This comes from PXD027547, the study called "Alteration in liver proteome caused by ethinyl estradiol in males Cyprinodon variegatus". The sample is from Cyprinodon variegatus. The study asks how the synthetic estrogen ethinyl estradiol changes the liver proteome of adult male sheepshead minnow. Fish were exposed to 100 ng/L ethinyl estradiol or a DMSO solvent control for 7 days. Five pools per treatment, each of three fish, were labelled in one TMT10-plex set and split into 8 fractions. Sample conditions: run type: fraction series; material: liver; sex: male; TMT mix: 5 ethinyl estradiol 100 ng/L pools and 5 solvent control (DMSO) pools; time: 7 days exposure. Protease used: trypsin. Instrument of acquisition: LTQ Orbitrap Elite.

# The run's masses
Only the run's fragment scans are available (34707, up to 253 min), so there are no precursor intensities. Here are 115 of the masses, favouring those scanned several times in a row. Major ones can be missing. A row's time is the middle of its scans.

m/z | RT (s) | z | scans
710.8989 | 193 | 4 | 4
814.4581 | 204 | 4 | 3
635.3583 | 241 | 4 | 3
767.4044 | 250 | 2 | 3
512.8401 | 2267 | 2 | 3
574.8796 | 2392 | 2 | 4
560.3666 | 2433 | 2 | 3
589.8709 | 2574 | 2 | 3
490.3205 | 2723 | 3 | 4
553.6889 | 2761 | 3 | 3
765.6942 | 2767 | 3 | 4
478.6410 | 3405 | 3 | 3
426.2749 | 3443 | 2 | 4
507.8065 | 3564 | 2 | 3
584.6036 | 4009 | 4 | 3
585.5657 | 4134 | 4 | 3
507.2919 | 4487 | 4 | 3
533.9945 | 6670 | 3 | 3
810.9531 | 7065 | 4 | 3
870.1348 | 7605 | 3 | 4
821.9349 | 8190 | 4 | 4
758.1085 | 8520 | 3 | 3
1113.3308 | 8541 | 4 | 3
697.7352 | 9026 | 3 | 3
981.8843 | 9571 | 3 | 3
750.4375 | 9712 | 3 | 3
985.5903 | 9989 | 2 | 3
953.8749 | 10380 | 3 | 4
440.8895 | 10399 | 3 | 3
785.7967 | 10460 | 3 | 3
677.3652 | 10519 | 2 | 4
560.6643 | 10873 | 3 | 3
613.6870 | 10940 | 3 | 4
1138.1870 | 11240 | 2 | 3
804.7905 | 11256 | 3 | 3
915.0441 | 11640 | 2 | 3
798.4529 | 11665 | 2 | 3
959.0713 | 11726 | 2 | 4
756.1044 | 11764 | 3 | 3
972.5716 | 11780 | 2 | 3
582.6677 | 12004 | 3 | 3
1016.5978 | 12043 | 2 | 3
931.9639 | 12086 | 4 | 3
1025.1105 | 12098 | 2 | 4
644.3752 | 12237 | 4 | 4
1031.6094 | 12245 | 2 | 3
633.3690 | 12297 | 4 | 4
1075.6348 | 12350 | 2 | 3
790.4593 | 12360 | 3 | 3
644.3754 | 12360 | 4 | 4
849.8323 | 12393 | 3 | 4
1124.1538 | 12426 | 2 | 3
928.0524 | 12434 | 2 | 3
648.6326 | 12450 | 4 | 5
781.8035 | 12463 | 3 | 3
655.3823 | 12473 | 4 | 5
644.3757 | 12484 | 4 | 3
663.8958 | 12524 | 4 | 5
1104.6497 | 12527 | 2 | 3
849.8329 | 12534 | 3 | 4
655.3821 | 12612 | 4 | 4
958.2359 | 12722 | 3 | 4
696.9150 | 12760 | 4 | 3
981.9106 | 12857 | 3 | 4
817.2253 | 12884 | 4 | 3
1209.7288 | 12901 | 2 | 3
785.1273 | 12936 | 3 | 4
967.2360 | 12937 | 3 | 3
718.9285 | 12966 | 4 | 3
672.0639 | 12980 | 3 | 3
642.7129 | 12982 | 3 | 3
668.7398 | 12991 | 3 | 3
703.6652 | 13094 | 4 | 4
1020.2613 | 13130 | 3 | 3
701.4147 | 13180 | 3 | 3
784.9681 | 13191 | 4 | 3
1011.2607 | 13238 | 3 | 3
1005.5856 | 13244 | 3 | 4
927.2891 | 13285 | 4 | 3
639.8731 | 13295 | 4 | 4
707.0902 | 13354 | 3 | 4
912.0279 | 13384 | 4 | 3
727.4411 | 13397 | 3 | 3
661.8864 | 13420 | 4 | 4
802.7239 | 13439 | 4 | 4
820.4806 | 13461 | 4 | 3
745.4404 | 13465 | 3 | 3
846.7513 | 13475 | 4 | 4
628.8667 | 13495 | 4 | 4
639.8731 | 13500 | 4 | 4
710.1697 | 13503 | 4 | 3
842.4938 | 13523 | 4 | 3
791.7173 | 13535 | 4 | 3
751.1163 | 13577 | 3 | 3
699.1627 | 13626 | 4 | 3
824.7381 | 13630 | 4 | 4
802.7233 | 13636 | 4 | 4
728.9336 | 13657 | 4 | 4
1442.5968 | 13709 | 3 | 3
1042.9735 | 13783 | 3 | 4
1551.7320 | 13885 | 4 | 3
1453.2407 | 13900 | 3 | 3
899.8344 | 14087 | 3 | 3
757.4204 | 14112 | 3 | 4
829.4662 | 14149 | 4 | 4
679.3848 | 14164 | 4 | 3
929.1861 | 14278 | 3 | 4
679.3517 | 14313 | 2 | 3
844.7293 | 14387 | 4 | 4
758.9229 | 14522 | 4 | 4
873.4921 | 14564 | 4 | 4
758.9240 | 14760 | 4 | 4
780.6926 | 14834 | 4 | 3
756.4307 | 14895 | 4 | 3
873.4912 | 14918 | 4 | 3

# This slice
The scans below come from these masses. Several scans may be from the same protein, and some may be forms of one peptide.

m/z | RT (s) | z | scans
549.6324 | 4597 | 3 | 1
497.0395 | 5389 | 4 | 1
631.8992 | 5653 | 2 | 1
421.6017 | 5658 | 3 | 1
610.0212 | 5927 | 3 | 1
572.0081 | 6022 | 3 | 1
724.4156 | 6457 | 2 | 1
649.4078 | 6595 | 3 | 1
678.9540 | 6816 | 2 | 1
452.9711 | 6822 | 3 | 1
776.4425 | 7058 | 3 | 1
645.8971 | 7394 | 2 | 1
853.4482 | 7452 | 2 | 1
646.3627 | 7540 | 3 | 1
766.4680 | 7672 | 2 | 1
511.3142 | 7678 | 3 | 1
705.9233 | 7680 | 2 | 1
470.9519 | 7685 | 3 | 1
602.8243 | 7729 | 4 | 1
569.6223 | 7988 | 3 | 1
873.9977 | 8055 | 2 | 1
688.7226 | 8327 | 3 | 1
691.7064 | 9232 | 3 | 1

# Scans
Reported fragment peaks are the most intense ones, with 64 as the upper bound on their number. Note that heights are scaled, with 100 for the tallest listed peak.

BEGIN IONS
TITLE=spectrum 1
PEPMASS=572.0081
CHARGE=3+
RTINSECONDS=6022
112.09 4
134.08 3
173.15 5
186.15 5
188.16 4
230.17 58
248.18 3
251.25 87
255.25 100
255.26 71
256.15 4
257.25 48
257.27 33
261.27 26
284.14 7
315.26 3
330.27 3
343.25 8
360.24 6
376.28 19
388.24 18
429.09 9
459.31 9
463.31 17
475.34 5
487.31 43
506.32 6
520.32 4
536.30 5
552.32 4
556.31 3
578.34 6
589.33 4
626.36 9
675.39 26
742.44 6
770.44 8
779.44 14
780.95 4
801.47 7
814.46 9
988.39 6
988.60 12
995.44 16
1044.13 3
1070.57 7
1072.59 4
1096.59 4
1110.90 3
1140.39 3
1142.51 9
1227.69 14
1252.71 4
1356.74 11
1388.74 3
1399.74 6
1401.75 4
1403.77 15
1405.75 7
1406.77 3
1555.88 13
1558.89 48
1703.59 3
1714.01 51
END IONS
First choice: [TMT6plex]-GTVPWLRPDSK[TMT6plex]
Estimated confidence: 99%
Lower-ranked matches: none
Source protein: S-adenosylmethionine synthase (A0A3Q2E5V5)
Fragment annotation: 112.09 Imm-R-NH3; 230.17 intact tag; 360.24 a2; 376.28 y1; 388.24 b2; 459.31 a3; 463.31 y2; 487.31 b3; 520.32 b7++; 578.34 y3; 626.36 b9++; 675.39 y4; 742.44 a5; 770.44 b5; 814.46 y5-NH3; 1227.69 y8; 1714.01 parent

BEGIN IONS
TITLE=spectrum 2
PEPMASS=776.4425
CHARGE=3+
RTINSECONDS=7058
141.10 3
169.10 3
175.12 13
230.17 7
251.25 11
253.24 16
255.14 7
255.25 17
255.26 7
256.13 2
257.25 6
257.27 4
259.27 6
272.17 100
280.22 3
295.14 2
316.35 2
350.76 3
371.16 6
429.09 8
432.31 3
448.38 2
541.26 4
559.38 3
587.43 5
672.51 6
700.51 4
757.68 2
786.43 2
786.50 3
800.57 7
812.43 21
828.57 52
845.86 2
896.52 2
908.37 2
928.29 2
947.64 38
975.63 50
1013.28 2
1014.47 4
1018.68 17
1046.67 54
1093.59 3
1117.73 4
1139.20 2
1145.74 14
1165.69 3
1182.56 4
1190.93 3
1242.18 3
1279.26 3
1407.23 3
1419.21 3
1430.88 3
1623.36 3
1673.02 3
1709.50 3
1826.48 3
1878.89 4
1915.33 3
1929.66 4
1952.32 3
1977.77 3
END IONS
First choice: [TMT6plex]-K[TMT6plex]IQFAVPASDPTNLDPR
Estimated confidence: 99%
Lower-ranked matches: none
Source protein: Protein phosphatase 1 regulatory subunit 1B (A0A3Q2E908)
Fragment annotation: 141.10 internal PA-CO; 169.10 internal PA; 175.12 y1; 230.17 intact tag; 255.14 y2-NH3; 256.13 internal PAS; 272.17 y2; 350.76 b2++; 371.16 internal PASD; 541.26 internal PTNLD; 587.43 b1; 672.51 a2; 700.51 b2; 800.57 a3; 812.43 y7; 828.57 b3; 947.64 a4; 975.63 b4; 1014.47 y9; 1018.68 a5; 1046.67 b5; 1145.74 b6; 1182.56 y11

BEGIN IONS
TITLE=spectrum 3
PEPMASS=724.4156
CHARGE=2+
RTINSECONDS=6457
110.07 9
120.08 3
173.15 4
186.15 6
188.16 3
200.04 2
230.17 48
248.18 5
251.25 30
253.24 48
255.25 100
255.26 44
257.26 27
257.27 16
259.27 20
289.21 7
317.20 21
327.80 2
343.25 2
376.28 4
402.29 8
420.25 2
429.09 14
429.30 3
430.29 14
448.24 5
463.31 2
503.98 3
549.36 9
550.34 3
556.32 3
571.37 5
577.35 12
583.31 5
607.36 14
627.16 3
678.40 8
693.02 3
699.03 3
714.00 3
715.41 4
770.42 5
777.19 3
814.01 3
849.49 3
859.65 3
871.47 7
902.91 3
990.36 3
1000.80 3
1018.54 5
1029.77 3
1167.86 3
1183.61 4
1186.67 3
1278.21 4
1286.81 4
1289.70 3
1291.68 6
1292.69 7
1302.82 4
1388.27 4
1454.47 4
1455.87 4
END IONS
First choice: [TMT6plex]-SLFTYGSSK[TMT6plex]
Estimated confidence: 99%
Lower-ranked matches: none
Source protein: S-adenosylmethionine synthase (A0A3Q2E5V5)
Fragment annotation: 120.08 Imm-F; 230.17 intact tag; 289.21 a1; 317.20 b1; 376.28 y1; 402.29 a2; 430.29 b2; 463.31 y2; 549.36 a3; 550.34 y3; 577.35 b3; 607.36 y4; 678.40 b4; 715.41 parent-H2O++; 770.42 y5; 871.47 y6; 1018.54 y7

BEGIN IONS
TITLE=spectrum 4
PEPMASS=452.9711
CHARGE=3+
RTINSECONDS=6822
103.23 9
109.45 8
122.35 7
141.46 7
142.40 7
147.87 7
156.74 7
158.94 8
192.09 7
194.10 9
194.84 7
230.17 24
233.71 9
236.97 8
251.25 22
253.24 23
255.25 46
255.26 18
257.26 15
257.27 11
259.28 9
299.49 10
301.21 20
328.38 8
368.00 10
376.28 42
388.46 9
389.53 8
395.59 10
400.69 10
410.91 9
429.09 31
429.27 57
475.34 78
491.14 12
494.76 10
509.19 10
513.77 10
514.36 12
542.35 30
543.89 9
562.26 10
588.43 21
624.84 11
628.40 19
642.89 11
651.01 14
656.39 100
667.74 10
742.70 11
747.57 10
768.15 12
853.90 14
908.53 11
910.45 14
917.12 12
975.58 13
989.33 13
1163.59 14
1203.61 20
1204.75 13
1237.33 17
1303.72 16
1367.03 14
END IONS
First choice: [TMT6plex]-AQLNIIVK[TMT6plex]
Estimated confidence: 99%
Lower-ranked matches: none
Source protein: Scavenger receptor class B, member 2a (A0A3Q2E7Y1)
Fragment annotation: 230.17 intact tag; 301.21 b1; 376.28 y1; 429.27 b2; 475.34 y2; 514.36 a3; 542.35 b3; 588.43 y3; 628.40 a4; 656.39 b4

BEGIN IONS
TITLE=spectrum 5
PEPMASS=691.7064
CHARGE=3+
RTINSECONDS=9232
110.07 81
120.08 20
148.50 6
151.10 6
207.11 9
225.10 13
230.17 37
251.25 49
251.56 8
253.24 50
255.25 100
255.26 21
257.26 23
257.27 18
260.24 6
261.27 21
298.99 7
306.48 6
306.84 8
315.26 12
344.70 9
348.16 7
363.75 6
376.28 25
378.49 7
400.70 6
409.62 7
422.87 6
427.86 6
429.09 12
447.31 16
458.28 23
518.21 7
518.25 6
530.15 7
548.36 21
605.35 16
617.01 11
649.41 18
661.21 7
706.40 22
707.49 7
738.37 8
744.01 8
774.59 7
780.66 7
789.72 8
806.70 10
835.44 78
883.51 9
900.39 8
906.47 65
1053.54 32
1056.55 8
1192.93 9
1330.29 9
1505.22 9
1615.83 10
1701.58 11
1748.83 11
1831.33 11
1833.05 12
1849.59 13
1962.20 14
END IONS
First choice: [TMT6plex]-IDFTEAFHSFTTAK[TMT6plex]
Estimated confidence: 99%
Lower-ranked matches: none
Source protein: Scavenger receptor class B, member 2a (A0A3Q2E7Y1)
Fragment annotation: 110.07 Imm-H; 120.08 Imm-F; 225.10 internal HS; 230.17 intact tag; 315.26 a1; 376.28 y1; 447.31 y2; 458.28 b2; 548.36 y3; 605.35 b3; 649.41 y4; 706.40 b4; 835.44 b5; 883.51 y6; 906.47 b6; 1053.54 b7; 1615.83 y12

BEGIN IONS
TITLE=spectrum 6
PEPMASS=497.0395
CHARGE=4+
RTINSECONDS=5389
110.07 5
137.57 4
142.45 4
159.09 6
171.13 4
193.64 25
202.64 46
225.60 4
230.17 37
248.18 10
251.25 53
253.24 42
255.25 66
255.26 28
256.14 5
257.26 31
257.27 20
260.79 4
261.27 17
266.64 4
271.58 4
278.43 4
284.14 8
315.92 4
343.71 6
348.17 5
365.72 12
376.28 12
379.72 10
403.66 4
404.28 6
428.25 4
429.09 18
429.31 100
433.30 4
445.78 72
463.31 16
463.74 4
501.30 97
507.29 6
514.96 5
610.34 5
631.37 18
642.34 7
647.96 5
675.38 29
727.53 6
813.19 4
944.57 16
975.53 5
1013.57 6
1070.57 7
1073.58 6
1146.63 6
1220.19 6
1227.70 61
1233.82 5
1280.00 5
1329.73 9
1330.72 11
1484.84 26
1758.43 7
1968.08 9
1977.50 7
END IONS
Relative to scan 1, this peptide measures about 271.13 Da heavier. Recurring here: that scan's y1, y2, y4 and y8.
First choice: [TMT6plex]-RN[Deamidated]GTVPWLRPDSK[TMT6plex]
Estimated confidence: 99%
Lower-ranked matches: none
Source protein: S-adenosylmethionine synthase (A0A3Q2E5V5)
Fragment annotation: 159.09 Imm-W; 193.64 b1++; 230.17 intact tag; 376.28 y1; 379.72 b5++; 428.25 b6++; 463.31 y2; 501.30 b2; 642.34 b4-NH3; 675.38 y4; 944.57 y6; 1227.70 y8; 1484.84 y11

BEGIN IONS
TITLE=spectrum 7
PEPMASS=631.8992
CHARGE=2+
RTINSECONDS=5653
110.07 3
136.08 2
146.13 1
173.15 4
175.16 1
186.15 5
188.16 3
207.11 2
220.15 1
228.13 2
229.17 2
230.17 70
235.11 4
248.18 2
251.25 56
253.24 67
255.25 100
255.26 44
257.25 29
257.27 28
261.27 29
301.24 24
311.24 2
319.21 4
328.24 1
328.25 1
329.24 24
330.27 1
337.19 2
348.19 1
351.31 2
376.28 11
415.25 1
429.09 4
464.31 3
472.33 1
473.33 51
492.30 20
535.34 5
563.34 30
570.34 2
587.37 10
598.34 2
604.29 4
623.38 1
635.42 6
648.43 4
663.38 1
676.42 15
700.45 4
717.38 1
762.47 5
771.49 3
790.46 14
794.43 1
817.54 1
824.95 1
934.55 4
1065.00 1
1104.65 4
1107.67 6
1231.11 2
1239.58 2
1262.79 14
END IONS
First choice: [TMT6plex]-VYALNPK[TMT6plex]
Estimated confidence: 99%
Lower-ranked matches: none
Source protein: Scavenger receptor class B, member 2a (A0A3Q2E7Y1)
Fragment annotation: 136.08 Imm-Y; 230.17 intact tag; 301.24 a1; 329.24 b1; 348.19 internal YAL; 376.28 y1; 464.31 a2; 473.33 y2; 492.30 b2; 535.34 a3; 563.34 b3; 570.34 y3-NH3; 587.37 y3; 623.38 parent-NH3++; 648.43 a4; 676.42 b4; 700.45 y4; 762.47 a5; 771.49 y5; 790.46 b5; 934.55 y6; 1262.79 parent

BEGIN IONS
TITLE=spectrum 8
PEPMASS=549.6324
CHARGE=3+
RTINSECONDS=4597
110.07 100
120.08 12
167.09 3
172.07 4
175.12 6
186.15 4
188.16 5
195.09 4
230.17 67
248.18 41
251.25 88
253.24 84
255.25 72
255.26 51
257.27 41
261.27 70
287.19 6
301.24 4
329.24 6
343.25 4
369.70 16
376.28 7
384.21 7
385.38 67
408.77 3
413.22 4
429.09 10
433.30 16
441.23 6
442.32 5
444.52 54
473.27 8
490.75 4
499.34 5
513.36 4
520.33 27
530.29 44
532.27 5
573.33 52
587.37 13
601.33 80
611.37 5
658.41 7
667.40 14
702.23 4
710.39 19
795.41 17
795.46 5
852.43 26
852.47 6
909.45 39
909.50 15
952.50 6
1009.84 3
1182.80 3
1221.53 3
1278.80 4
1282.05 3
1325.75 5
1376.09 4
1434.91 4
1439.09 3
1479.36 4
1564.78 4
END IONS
First choice: [TMT6plex]-GWGAHGGGAFSGK[TMT6plex]
Estimated confidence: 99%
Lower-ranked matches: none
Source protein: S-adenosylmethionine synthase (A0A3Q2E5V5)
Fragment annotation: 110.07 Imm-H; 120.08 Imm-F; 172.07 internal GGG; 230.17 intact tag; 287.19 b1; 369.70 b5++; 376.28 y1; 433.30 y2; 473.27 b2; 490.75 b9++; 520.33 y3; 530.29 b3; 573.33 a4; 601.33 b4; 667.40 y4; 795.41 b6; 795.46 y6; 852.43 b7; 852.47 y7; 909.45 b8; 909.50 y8

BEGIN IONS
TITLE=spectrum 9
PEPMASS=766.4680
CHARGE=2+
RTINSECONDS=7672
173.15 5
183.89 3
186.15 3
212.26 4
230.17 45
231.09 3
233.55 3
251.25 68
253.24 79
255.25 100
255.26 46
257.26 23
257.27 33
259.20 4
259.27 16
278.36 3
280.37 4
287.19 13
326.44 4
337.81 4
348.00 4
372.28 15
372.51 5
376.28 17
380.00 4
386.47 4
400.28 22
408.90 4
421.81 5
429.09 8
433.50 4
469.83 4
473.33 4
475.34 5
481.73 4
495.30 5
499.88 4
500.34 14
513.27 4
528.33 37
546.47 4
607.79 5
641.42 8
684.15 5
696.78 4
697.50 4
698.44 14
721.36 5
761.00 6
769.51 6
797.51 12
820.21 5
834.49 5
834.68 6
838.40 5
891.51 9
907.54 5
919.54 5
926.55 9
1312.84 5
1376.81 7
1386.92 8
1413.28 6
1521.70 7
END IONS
First choice: [TMT6plex]-GLQIGVEMVK[TMT6plex]
Estimated confidence: 99%
Lower-ranked matches: none
Source protein: Alanine--glyoxylate aminotransferase 2, mitochondrial (A0A3Q2D6X2)
Fragment annotation: 230.17 intact tag; 259.20 a1; 287.19 b1; 372.28 a2; 376.28 y1; 400.28 b2; 475.34 y2; 500.34 a3; 528.33 b3; 641.42 b4; 698.44 b5; 769.51 a6; 797.51 b6; 834.49 y5; 891.51 y6; 926.55 b7

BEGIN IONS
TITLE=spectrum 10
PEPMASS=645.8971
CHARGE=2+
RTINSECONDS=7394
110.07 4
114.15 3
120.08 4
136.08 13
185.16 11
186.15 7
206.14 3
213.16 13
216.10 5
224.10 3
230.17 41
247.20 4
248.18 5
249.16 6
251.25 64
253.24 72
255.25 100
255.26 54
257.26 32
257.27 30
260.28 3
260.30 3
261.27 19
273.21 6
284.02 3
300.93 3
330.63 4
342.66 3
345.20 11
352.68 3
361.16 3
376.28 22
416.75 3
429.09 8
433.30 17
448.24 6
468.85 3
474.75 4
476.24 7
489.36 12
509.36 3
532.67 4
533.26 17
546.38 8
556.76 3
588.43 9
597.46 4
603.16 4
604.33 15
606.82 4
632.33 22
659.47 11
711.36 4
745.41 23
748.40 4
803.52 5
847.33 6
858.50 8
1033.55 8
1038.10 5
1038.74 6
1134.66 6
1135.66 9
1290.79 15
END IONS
First choice: [TMT6plex]-DMGVLIGK[TMT6plex]
Estimated confidence: 99%
Lower-ranked matches: none
Source protein: Alanine--glyoxylate aminotransferase 2, mitochondrial (A0A3Q2D6X2)
Fragment annotation: 230.17 intact tag; 345.20 b1; 376.28 y1; 433.30 y2; 448.24 a2; 476.24 b2; 533.26 b3; 546.38 y3; 604.33 a4; 632.33 b4; 659.47 y4; 745.41 b5; 858.50 b6; 1290.79 parent

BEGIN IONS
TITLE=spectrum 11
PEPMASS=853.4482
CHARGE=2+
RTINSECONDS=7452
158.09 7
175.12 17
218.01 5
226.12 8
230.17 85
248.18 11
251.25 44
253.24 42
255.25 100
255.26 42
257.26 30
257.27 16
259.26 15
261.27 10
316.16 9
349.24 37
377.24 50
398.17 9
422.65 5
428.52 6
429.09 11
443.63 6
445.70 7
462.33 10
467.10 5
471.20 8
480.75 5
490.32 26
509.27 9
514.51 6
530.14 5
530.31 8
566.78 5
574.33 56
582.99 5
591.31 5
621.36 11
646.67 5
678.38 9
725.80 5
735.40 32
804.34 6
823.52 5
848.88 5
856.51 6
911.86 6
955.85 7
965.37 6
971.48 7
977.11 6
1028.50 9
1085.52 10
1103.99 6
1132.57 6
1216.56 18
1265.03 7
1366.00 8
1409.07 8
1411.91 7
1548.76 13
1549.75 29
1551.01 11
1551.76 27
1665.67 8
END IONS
First choice: [TMT6plex]-FLMGGPQGDAGLTGR
Estimated confidence: 99%
Lower-ranked matches: none
Source protein: a variant or close relative of S-adenosylmethionine synthase (A0A3Q2E5V5)
Fragment annotation: 158.09 y1-NH3; 175.12 y1; 230.17 intact tag; 316.16 y3-NH3; 349.24 a1; 377.24 b1; 398.17 internal PQGD; 462.33 a2; 490.32 b2; 574.33 y6; 621.36 b3; 678.38 b4; 735.40 b5; 971.48 y10; 1028.50 y11; 1085.52 y12; 1132.57 b9; 1216.56 y13

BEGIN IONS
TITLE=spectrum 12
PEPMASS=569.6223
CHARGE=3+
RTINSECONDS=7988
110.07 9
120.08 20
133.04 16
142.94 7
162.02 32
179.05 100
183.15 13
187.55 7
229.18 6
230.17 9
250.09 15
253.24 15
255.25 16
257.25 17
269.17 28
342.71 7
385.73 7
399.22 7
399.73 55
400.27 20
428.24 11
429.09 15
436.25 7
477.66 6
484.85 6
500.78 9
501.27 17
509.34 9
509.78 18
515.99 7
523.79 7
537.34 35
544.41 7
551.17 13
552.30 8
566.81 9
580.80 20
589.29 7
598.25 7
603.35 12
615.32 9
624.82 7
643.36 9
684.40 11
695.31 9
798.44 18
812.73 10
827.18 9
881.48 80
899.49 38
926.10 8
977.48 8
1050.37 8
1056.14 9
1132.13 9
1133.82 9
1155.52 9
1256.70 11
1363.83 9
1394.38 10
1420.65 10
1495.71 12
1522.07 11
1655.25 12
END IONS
First choice: [TMT6plex]-GLHFNTFGGSPLAC[Carbamidomethyl]
Estimated confidence: 99%
Lower-ranked matches: none
Source protein: Alanine--glyoxylate aminotransferase 2, mitochondrial (A0A3Q2D6X2)
Fragment annotation: 110.07 Imm-H; 120.08 Imm-F; 133.04 Imm-C(cam); 179.05 y1; 230.17 intact tag; 250.09 y2; 269.17 b3++; 342.71 b4++; 399.73 b5++; 400.27 b2; 509.34 a3; 523.79 b7++; 537.34 b3; 552.30 b8++; 580.80 b9++; 615.32 b10-H2O++; 684.40 b4; 798.44 b5; 881.48 b6-H2O; 899.49 b6; 1420.65 y13

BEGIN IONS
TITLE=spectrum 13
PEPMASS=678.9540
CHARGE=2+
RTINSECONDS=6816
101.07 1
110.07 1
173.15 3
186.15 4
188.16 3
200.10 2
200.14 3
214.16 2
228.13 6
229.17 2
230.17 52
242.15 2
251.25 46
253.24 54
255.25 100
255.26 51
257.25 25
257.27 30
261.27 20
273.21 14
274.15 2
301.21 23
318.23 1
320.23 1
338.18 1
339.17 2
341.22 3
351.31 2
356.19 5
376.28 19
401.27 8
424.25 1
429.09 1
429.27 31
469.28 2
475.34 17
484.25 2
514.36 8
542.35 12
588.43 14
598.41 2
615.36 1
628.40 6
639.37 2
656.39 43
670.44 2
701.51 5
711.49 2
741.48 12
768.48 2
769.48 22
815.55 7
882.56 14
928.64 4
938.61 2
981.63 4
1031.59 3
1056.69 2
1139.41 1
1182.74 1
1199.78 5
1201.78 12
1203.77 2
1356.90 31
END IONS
Same neutral mass as scan 4, at another charge and at about the same time. The peaks in common include scan 4's b1, b2, b3, b4, y1, y2 and y3.
First choice: [TMT6plex]-AQLNIIVK[TMT6plex]
Estimated confidence: 99%
Lower-ranked matches: none
Source protein: Scavenger receptor class B, member 2a (A0A3Q2E7Y1)
Fragment annotation: 101.07 Imm-Q; 230.17 intact tag; 273.21 a1; 301.21 b1; 341.22 internal LNI; 356.19 internal QLN; 376.28 y1; 401.27 a2; 429.27 b2; 469.28 internal QLNI; 475.34 y2; 514.36 a3; 542.35 b3; 588.43 y3; 628.40 a4; 639.37 b4-NH3; 656.39 b4; 670.44 parent-NH3++; 701.51 y4; 741.48 a5; 769.48 b5; 815.55 y5; 882.56 b6; 928.64 y6; 981.63 b7; 1356.90 parent

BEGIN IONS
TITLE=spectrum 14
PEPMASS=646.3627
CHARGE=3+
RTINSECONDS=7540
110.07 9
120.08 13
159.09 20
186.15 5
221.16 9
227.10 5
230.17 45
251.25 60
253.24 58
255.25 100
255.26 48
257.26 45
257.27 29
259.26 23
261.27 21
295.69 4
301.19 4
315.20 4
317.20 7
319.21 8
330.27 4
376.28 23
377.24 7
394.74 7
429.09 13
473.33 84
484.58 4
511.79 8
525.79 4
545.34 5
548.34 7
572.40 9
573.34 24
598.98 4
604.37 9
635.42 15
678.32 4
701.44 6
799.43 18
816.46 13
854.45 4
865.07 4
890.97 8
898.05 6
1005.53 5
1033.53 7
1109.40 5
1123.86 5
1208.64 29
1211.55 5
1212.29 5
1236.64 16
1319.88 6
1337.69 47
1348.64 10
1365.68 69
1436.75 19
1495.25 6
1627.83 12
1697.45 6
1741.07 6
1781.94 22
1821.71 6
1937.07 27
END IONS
First choice: [TMT6plex]-FGRPEFSWEVPK[TMT6plex]
Estimated confidence: 99%
Lower-ranked matches: none
Source protein: S-adenosylmethionine synthase (A0A3Q2E5V5)
Fragment annotation: 120.08 Imm-F; 159.09 Imm-W; 230.17 intact tag; 295.69 b3++; 376.28 y1; 377.24 b1; 473.33 y2; 525.79 b7++; 572.40 y3; 573.34 b3-NH3; 701.44 y4; 799.43 b5-NH3; 816.46 b5; 1033.53 b7-NH3; 1208.64 a8; 1236.64 b8; 1337.69 a9; 1365.68 b9; 1937.07 parent

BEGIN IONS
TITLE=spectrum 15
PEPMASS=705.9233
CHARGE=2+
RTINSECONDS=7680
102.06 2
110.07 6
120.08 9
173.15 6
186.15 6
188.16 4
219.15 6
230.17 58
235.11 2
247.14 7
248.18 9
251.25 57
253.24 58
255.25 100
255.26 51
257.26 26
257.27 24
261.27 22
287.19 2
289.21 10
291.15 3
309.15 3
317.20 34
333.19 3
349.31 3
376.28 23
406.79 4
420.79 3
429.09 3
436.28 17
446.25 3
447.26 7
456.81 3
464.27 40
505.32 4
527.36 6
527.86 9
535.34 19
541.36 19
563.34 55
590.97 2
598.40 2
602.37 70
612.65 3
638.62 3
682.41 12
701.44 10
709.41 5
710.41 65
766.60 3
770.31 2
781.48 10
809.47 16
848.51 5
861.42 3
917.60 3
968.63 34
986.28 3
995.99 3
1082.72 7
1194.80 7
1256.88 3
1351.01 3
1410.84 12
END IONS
First choice: [TMT6plex]-SFVFVPEK[TMT6plex]
Estimated confidence: 99%
Lower-ranked matches: none
Source protein: Scavenger receptor class B, member 2a (A0A3Q2E7Y1)
Fragment annotation: 102.06 Imm-E; 120.08 Imm-F; 230.17 intact tag; 289.21 a1; 317.20 b1; 376.28 y1; 436.28 a2; 464.27 b2; 505.32 y2; 535.34 a3; 563.34 b3; 602.37 y3; 682.41 a4; 701.44 y4; 710.41 b4; 781.48 a5; 809.47 b5; 848.51 y5; 1410.84 parent

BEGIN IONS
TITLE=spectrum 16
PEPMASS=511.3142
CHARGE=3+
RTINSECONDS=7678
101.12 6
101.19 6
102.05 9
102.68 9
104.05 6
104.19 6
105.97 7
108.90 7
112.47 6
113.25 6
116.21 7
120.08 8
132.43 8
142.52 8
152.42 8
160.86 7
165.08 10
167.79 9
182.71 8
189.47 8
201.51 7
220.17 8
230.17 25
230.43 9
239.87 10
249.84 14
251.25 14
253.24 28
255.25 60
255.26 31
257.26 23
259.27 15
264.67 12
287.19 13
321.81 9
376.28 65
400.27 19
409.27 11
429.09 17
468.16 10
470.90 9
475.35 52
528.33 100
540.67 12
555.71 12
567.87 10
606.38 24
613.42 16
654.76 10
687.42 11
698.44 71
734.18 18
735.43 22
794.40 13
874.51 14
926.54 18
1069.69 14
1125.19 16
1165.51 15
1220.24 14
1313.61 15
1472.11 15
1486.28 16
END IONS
Same neutral mass as scan 9, at another charge and at about the same time. Recurring here: that scan's b1, b2, b3, b5, b7, y1 and y2.
First choice: [TMT6plex]-GLQIGVEMVK[TMT6plex]
Estimated confidence: 99%
Lower-ranked matches: none
Source protein: Alanine--glyoxylate aminotransferase 2, mitochondrial (A0A3Q2D6X2)
Fragment annotation: 102.05 Imm-E; 104.05 Imm-M; 230.17 intact tag; 287.19 b1; 376.28 y1; 400.27 b2; 475.35 y2; 528.33 b3; 606.38 y3; 698.44 b5; 735.43 y4; 926.54 b7

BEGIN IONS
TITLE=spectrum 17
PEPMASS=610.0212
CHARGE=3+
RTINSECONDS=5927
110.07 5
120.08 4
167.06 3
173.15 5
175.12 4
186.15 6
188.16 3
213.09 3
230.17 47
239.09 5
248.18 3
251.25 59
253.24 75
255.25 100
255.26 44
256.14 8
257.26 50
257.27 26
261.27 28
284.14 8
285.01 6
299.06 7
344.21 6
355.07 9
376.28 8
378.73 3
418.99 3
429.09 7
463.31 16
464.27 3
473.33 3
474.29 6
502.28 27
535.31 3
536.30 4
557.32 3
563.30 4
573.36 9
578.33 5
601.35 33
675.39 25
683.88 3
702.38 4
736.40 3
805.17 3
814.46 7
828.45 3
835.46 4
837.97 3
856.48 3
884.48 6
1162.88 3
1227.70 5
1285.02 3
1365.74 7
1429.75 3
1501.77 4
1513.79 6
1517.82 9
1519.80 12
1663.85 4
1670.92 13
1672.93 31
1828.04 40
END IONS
Relative to scan 1, this peptide measures about 114.04 Da heavier. The peaks in common include scan 1's y1, y2, y3, y4 and y8. Shifted by that mass: scan 1's b2 to 502.28 (b3 here), b3 to 601.35 (b4 here), b5 to 884.48 (b6 here).
First choice: [TMT6plex]-NGTVPWLRPDSK[TMT6plex]
Estimated confidence: 99%
Lower-ranked matches: none
Source protein: S-adenosylmethionine synthase (A0A3Q2E5V5)
Fragment annotation: 230.17 intact tag; 344.21 b1; 376.28 y1; 463.31 y2; 474.29 a3; 502.28 b3; 573.36 a4; 578.33 y3; 601.35 b4; 675.39 y4; 814.46 y5-NH3; 856.48 a6; 884.48 b6; 1227.70 y8; 1365.74 b10; 1828.04 parent

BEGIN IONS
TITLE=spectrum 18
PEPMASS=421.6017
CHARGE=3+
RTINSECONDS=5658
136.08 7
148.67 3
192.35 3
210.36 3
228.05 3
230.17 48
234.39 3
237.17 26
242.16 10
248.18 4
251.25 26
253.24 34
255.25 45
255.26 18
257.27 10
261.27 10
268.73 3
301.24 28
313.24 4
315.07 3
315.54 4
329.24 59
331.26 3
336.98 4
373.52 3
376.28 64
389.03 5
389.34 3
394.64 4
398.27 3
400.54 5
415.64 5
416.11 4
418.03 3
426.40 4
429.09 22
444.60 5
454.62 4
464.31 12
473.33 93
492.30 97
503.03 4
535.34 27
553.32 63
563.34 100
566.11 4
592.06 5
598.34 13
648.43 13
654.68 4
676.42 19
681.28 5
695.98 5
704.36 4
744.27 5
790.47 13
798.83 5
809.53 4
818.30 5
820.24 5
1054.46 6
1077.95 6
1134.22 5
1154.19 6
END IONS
The same neutral mass as scan 7, at another charge and at about the same time. The peaks in common include that scan's b1, b2, b3, b4, b5, y1 and y2.
First choice: [TMT6plex]-VYALNPK[TMT6plex]
Estimated confidence: 98%
Lower-ranked matches: none
Source protein: Scavenger receptor class B, member 2a (A0A3Q2E7Y1)
Fragment annotation: 136.08 Imm-Y; 230.17 intact tag; 237.17 y2++; 301.24 a1; 329.24 b1; 376.28 y1; 464.31 a2; 473.33 y2; 492.30 b2; 535.34 a3; 563.34 b3; 648.43 a4; 676.42 b4; 790.47 b5

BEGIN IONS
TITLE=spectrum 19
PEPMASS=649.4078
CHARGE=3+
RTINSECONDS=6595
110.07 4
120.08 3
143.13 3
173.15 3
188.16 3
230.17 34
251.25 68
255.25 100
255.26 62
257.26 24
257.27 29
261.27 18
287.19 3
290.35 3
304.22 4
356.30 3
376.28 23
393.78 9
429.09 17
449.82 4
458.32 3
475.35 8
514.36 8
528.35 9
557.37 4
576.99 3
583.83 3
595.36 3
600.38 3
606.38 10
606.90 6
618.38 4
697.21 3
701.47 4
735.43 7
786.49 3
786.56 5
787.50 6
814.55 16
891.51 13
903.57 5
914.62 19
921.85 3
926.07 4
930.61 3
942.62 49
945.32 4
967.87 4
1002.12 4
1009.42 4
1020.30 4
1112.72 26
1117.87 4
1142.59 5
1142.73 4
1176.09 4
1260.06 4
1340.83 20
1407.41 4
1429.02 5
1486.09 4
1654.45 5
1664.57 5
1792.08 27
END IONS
Compared with scan 9, the neutral mass is about 414.28 Da heavier. Shared peaks include that scan's b1, y1, y2 and y6. Shifted by that mass: that scan's b2 to 814.55 (b4 here), b3 to 942.62 (b5 here), b5 to 1112.72 (b7 here), b7 to 1340.83 (b9 here).
First choice: [TMT6plex]-GK[TMT6plex]GLQIGVEMVK[TMT6plex]
Estimated confidence: 99%
Lower-ranked matches: none
Source protein: Alanine--glyoxylate aminotransferase 2, mitochondrial (A0A3Q2D6X2)
Fragment annotation: 230.17 intact tag; 287.19 b1; 376.28 y1; 458.32 y2-NH3; 475.35 y2; 528.35 b6++; 606.38 y3; 701.47 b3; 735.43 y4; 786.56 a4; 814.55 b4; 891.51 y6; 914.62 a5; 942.62 b5; 1112.72 b7; 1340.83 b9

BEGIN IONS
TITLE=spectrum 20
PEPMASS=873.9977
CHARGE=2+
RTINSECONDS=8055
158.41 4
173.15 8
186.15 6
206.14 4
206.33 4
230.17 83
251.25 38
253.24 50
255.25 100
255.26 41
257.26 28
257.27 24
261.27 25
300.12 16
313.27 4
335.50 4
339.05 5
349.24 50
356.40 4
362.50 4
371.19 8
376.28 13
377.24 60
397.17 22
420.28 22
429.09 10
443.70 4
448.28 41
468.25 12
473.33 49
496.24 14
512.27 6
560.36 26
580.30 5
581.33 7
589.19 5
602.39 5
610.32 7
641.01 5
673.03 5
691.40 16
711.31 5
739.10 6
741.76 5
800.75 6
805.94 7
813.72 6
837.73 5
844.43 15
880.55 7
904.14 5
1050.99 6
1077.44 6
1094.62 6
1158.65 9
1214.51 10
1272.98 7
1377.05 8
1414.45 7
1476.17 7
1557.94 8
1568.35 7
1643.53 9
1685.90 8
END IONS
First choice: [TMT6plex]-FAPPSDVLMSPK[TMT6plex]
Estimated confidence: 99%
Lower-ranked matches: none
Source protein: Scavenger receptor class B, member 2a (A0A3Q2E7Y1)
Fragment annotation: 230.17 intact tag; 300.12 internal PSD; 349.24 a1; 376.28 y1; 377.24 b1; 397.17 internal PPSD; 420.28 a2; 448.28 b2; 473.33 y2; 496.24 internal PPSDV; 512.27 internal PSDVL; 560.36 y3; 691.40 y4; 844.43 b6

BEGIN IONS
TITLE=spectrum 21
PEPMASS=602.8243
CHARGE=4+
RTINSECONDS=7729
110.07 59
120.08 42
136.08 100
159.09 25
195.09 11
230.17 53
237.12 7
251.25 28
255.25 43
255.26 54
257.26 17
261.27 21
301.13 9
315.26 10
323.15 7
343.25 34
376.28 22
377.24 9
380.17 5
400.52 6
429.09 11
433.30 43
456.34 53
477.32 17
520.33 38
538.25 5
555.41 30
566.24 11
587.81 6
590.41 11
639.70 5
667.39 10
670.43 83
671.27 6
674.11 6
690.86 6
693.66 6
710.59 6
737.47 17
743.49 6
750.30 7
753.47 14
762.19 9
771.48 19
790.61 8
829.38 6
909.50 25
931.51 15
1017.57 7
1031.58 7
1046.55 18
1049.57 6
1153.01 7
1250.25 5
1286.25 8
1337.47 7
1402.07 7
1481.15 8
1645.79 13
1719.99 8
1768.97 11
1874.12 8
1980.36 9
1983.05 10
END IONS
Compared with scan 8, this peptide measures about 761.39 Da heavier. Recurring here: that scan's y1, y2, y3, y4 and y8.
First choice: [TMT6plex]-IIVDTYGGWGAHGGGAFSGK[TMT6plex]
Estimated confidence: 99%
Lower-ranked matches: none
Source protein: S-adenosylmethionine synthase (A0A3Q2E5V5)
Fragment annotation: 110.07 Imm-H; 120.08 Imm-F; 136.08 Imm-Y; 159.09 Imm-W; 195.09 internal HG; 230.17 intact tag; 301.13 internal GGW; 315.26 a1; 323.15 internal GAHG; 343.25 b1; 376.28 y1; 433.30 y2; 456.34 b2; 520.33 y3; 555.41 b3; 587.81 y11++; 667.39 y4; 670.43 b4; 743.49 a5; 753.47 b5-H2O; 771.48 b5; 909.50 y8; 1046.55 y9

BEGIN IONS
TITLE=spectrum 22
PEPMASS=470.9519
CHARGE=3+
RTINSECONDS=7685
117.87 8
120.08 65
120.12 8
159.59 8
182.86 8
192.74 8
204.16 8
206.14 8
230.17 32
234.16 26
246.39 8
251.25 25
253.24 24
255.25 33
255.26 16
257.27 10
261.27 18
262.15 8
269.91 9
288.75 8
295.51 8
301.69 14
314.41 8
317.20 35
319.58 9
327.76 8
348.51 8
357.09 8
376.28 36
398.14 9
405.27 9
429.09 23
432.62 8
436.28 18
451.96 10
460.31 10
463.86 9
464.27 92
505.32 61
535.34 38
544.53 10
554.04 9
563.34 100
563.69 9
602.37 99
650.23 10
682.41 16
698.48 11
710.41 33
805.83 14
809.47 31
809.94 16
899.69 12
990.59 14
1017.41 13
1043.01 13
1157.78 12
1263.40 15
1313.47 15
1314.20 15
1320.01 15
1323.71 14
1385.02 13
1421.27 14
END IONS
The same neutral mass as scan 15, at another charge and at about the same time. The peaks in common include that scan's b1, b2, b3, b4, b5, y1, y2 and y3.
First choice: [TMT6plex]-SFVFVPEK[TMT6plex]
Estimated confidence: 99%
Lower-ranked matches: none
Source protein: Scavenger receptor class B, member 2a (A0A3Q2E7Y1)
Fragment annotation: 120.08 Imm-F; 230.17 intact tag; 301.69 y3++; 317.20 b1; 376.28 y1; 436.28 a2; 464.27 b2; 505.32 y2; 535.34 a3; 563.34 b3; 602.37 y3; 682.41 a4; 710.41 b4; 809.47 b5

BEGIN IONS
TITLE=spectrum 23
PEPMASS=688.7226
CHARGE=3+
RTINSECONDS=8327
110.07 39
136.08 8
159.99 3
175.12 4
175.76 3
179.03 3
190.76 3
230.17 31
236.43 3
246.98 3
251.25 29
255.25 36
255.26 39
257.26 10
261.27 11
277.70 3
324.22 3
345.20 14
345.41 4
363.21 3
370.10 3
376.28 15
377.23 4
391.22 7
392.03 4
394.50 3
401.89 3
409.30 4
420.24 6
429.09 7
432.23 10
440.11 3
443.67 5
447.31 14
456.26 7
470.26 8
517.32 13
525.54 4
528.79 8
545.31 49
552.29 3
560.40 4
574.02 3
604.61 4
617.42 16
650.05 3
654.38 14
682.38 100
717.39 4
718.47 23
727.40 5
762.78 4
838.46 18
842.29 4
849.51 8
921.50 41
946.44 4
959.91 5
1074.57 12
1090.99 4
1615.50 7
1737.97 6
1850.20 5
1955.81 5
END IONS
First choice: [TMT6plex]-N[Deamidated]SLHVGTYLMTGLAK[TMT6plex]
Estimated confidence: 99%
Lower-ranked matches: none
Source protein: Alanine--glyoxylate aminotransferase 2, mitochondrial (A0A3Q2D6X2)
Fragment annotation: 110.07 Imm-H; 136.08 Imm-Y; 230.17 intact tag; 345.20 b1; 376.28 y1; 391.22 b5++; 432.23 b2; 447.31 y2; 470.26 b7++; 517.32 a3; 545.31 b3; 560.40 y3; 617.42 y4; 654.38 a4; 682.38 b4; 718.47 y5; 838.46 b6; 849.51 y6; 921.50 b7-H2O

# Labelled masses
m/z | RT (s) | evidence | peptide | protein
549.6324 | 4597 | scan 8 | [TMT6plex]-GWGAHGGGAFSGK[TMT6plex] | S-adenosylmethionine synthase (A0A3Q2E5V5)
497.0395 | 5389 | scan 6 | [TMT6plex]-RN[Deamidated]GTVPWLRPDSK[TMT6plex] | S-adenosylmethionine synthase (A0A3Q2E5V5)
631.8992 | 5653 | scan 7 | [TMT6plex]-VYALNPK[TMT6plex] | Scavenger receptor class B, member 2a (A0A3Q2E7Y1)
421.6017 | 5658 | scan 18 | [TMT6plex]-VYALNPK[TMT6plex] | Scavenger receptor class B, member 2a (A0A3Q2E7Y1)
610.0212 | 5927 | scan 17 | [TMT6plex]-NGTVPWLRPDSK[TMT6plex] | S-adenosylmethionine synthase (A0A3Q2E5V5)
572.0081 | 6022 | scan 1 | [TMT6plex]-GTVPWLRPDSK[TMT6plex] | S-adenosylmethionine synthase (A0A3Q2E5V5)
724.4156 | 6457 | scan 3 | [TMT6plex]-SLFTYGSSK[TMT6plex] | S-adenosylmethionine synthase (A0A3Q2E5V5)
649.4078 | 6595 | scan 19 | [TMT6plex]-GK[TMT6plex]GLQIGVEMVK[TMT6plex] | Alanine--glyoxylate aminotransferase 2, mitochondrial (A0A3Q2D6X2)
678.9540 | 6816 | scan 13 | [TMT6plex]-AQLNIIVK[TMT6plex] | Scavenger receptor class B, member 2a (A0A3Q2E7Y1)
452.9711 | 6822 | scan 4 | [TMT6plex]-AQLNIIVK[TMT6plex] | Scavenger receptor class B, member 2a (A0A3Q2E7Y1)
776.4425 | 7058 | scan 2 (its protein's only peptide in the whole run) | [TMT6plex]-K[TMT6plex]IQFAVPASDPTNLDPR | Protein phosphatase 1 regulatory subunit 1B (A0A3Q2E908) (rests on one peptide)
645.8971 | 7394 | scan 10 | [TMT6plex]-DMGVLIGK[TMT6plex] | Alanine--glyoxylate aminotransferase 2, mitochondrial (A0A3Q2D6X2)
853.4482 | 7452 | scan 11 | [TMT6plex]-FLMGGPQGDAGLTGR | a variant or close relative of S-adenosylmethionine synthase (A0A3Q2E5V5)
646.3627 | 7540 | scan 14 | [TMT6plex]-FGRPEFSWEVPK[TMT6plex] | S-adenosylmethionine synthase (A0A3Q2E5V5)
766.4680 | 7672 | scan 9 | [TMT6plex]-GLQIGVEMVK[TMT6plex] | Alanine--glyoxylate aminotransferase 2, mitochondrial (A0A3Q2D6X2)
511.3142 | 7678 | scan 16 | [TMT6plex]-GLQIGVEMVK[TMT6plex] | Alanine--glyoxylate aminotransferase 2, mitochondrial (A0A3Q2D6X2)
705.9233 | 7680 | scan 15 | [TMT6plex]-SFVFVPEK[TMT6plex] | Scavenger receptor class B, member 2a (A0A3Q2E7Y1)
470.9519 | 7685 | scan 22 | [TMT6plex]-SFVFVPEK[TMT6plex] | Scavenger receptor class B, member 2a (A0A3Q2E7Y1)
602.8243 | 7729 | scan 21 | [TMT6plex]-IIVDTYGGWGAHGGGAFSGK[TMT6plex] | S-adenosylmethionine synthase (A0A3Q2E5V5)
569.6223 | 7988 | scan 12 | [TMT6plex]-GLHFNTFGGSPLAC[Carbamidomethyl] | Alanine--glyoxylate aminotransferase 2, mitochondrial (A0A3Q2D6X2)
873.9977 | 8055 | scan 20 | [TMT6plex]-FAPPSDVLMSPK[TMT6plex] | Scavenger receptor class B, member 2a (A0A3Q2E7Y1)
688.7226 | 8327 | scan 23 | [TMT6plex]-N[Deamidated]SLHVGTYLMTGLAK[TMT6plex] | Alanine--glyoxylate aminotransferase 2, mitochondrial (A0A3Q2D6X2)
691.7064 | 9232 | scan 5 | [TMT6plex]-IDFTEAFHSFTTAK[TMT6plex] | Scavenger receptor class B, member 2a (A0A3Q2E7Y1)

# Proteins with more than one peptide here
- Scans 1, 3, 6, 8, 11, 14, 17 and 21: 8 peptides of S-adenosylmethionine synthase (A0A3Q2E5V5) or of its close relatives.
- Scans 4, 5, 7, 13, 15, 18, 20 and 22: 5 peptides of Scavenger receptor class B, member 2a (A0A3Q2E7Y1). These scans cover residues 111-125, 299-310, 390-397 and 477-490 of its 530 residues.
- Scans 9, 10, 12, 16, 19 and 23: 5 peptides of Alanine--glyoxylate aminotransferase 2, mitochondrial (A0A3Q2D6X2). These scans cover residues 380-393, 411-425, 438-449 and 471-478 of its 517 residues.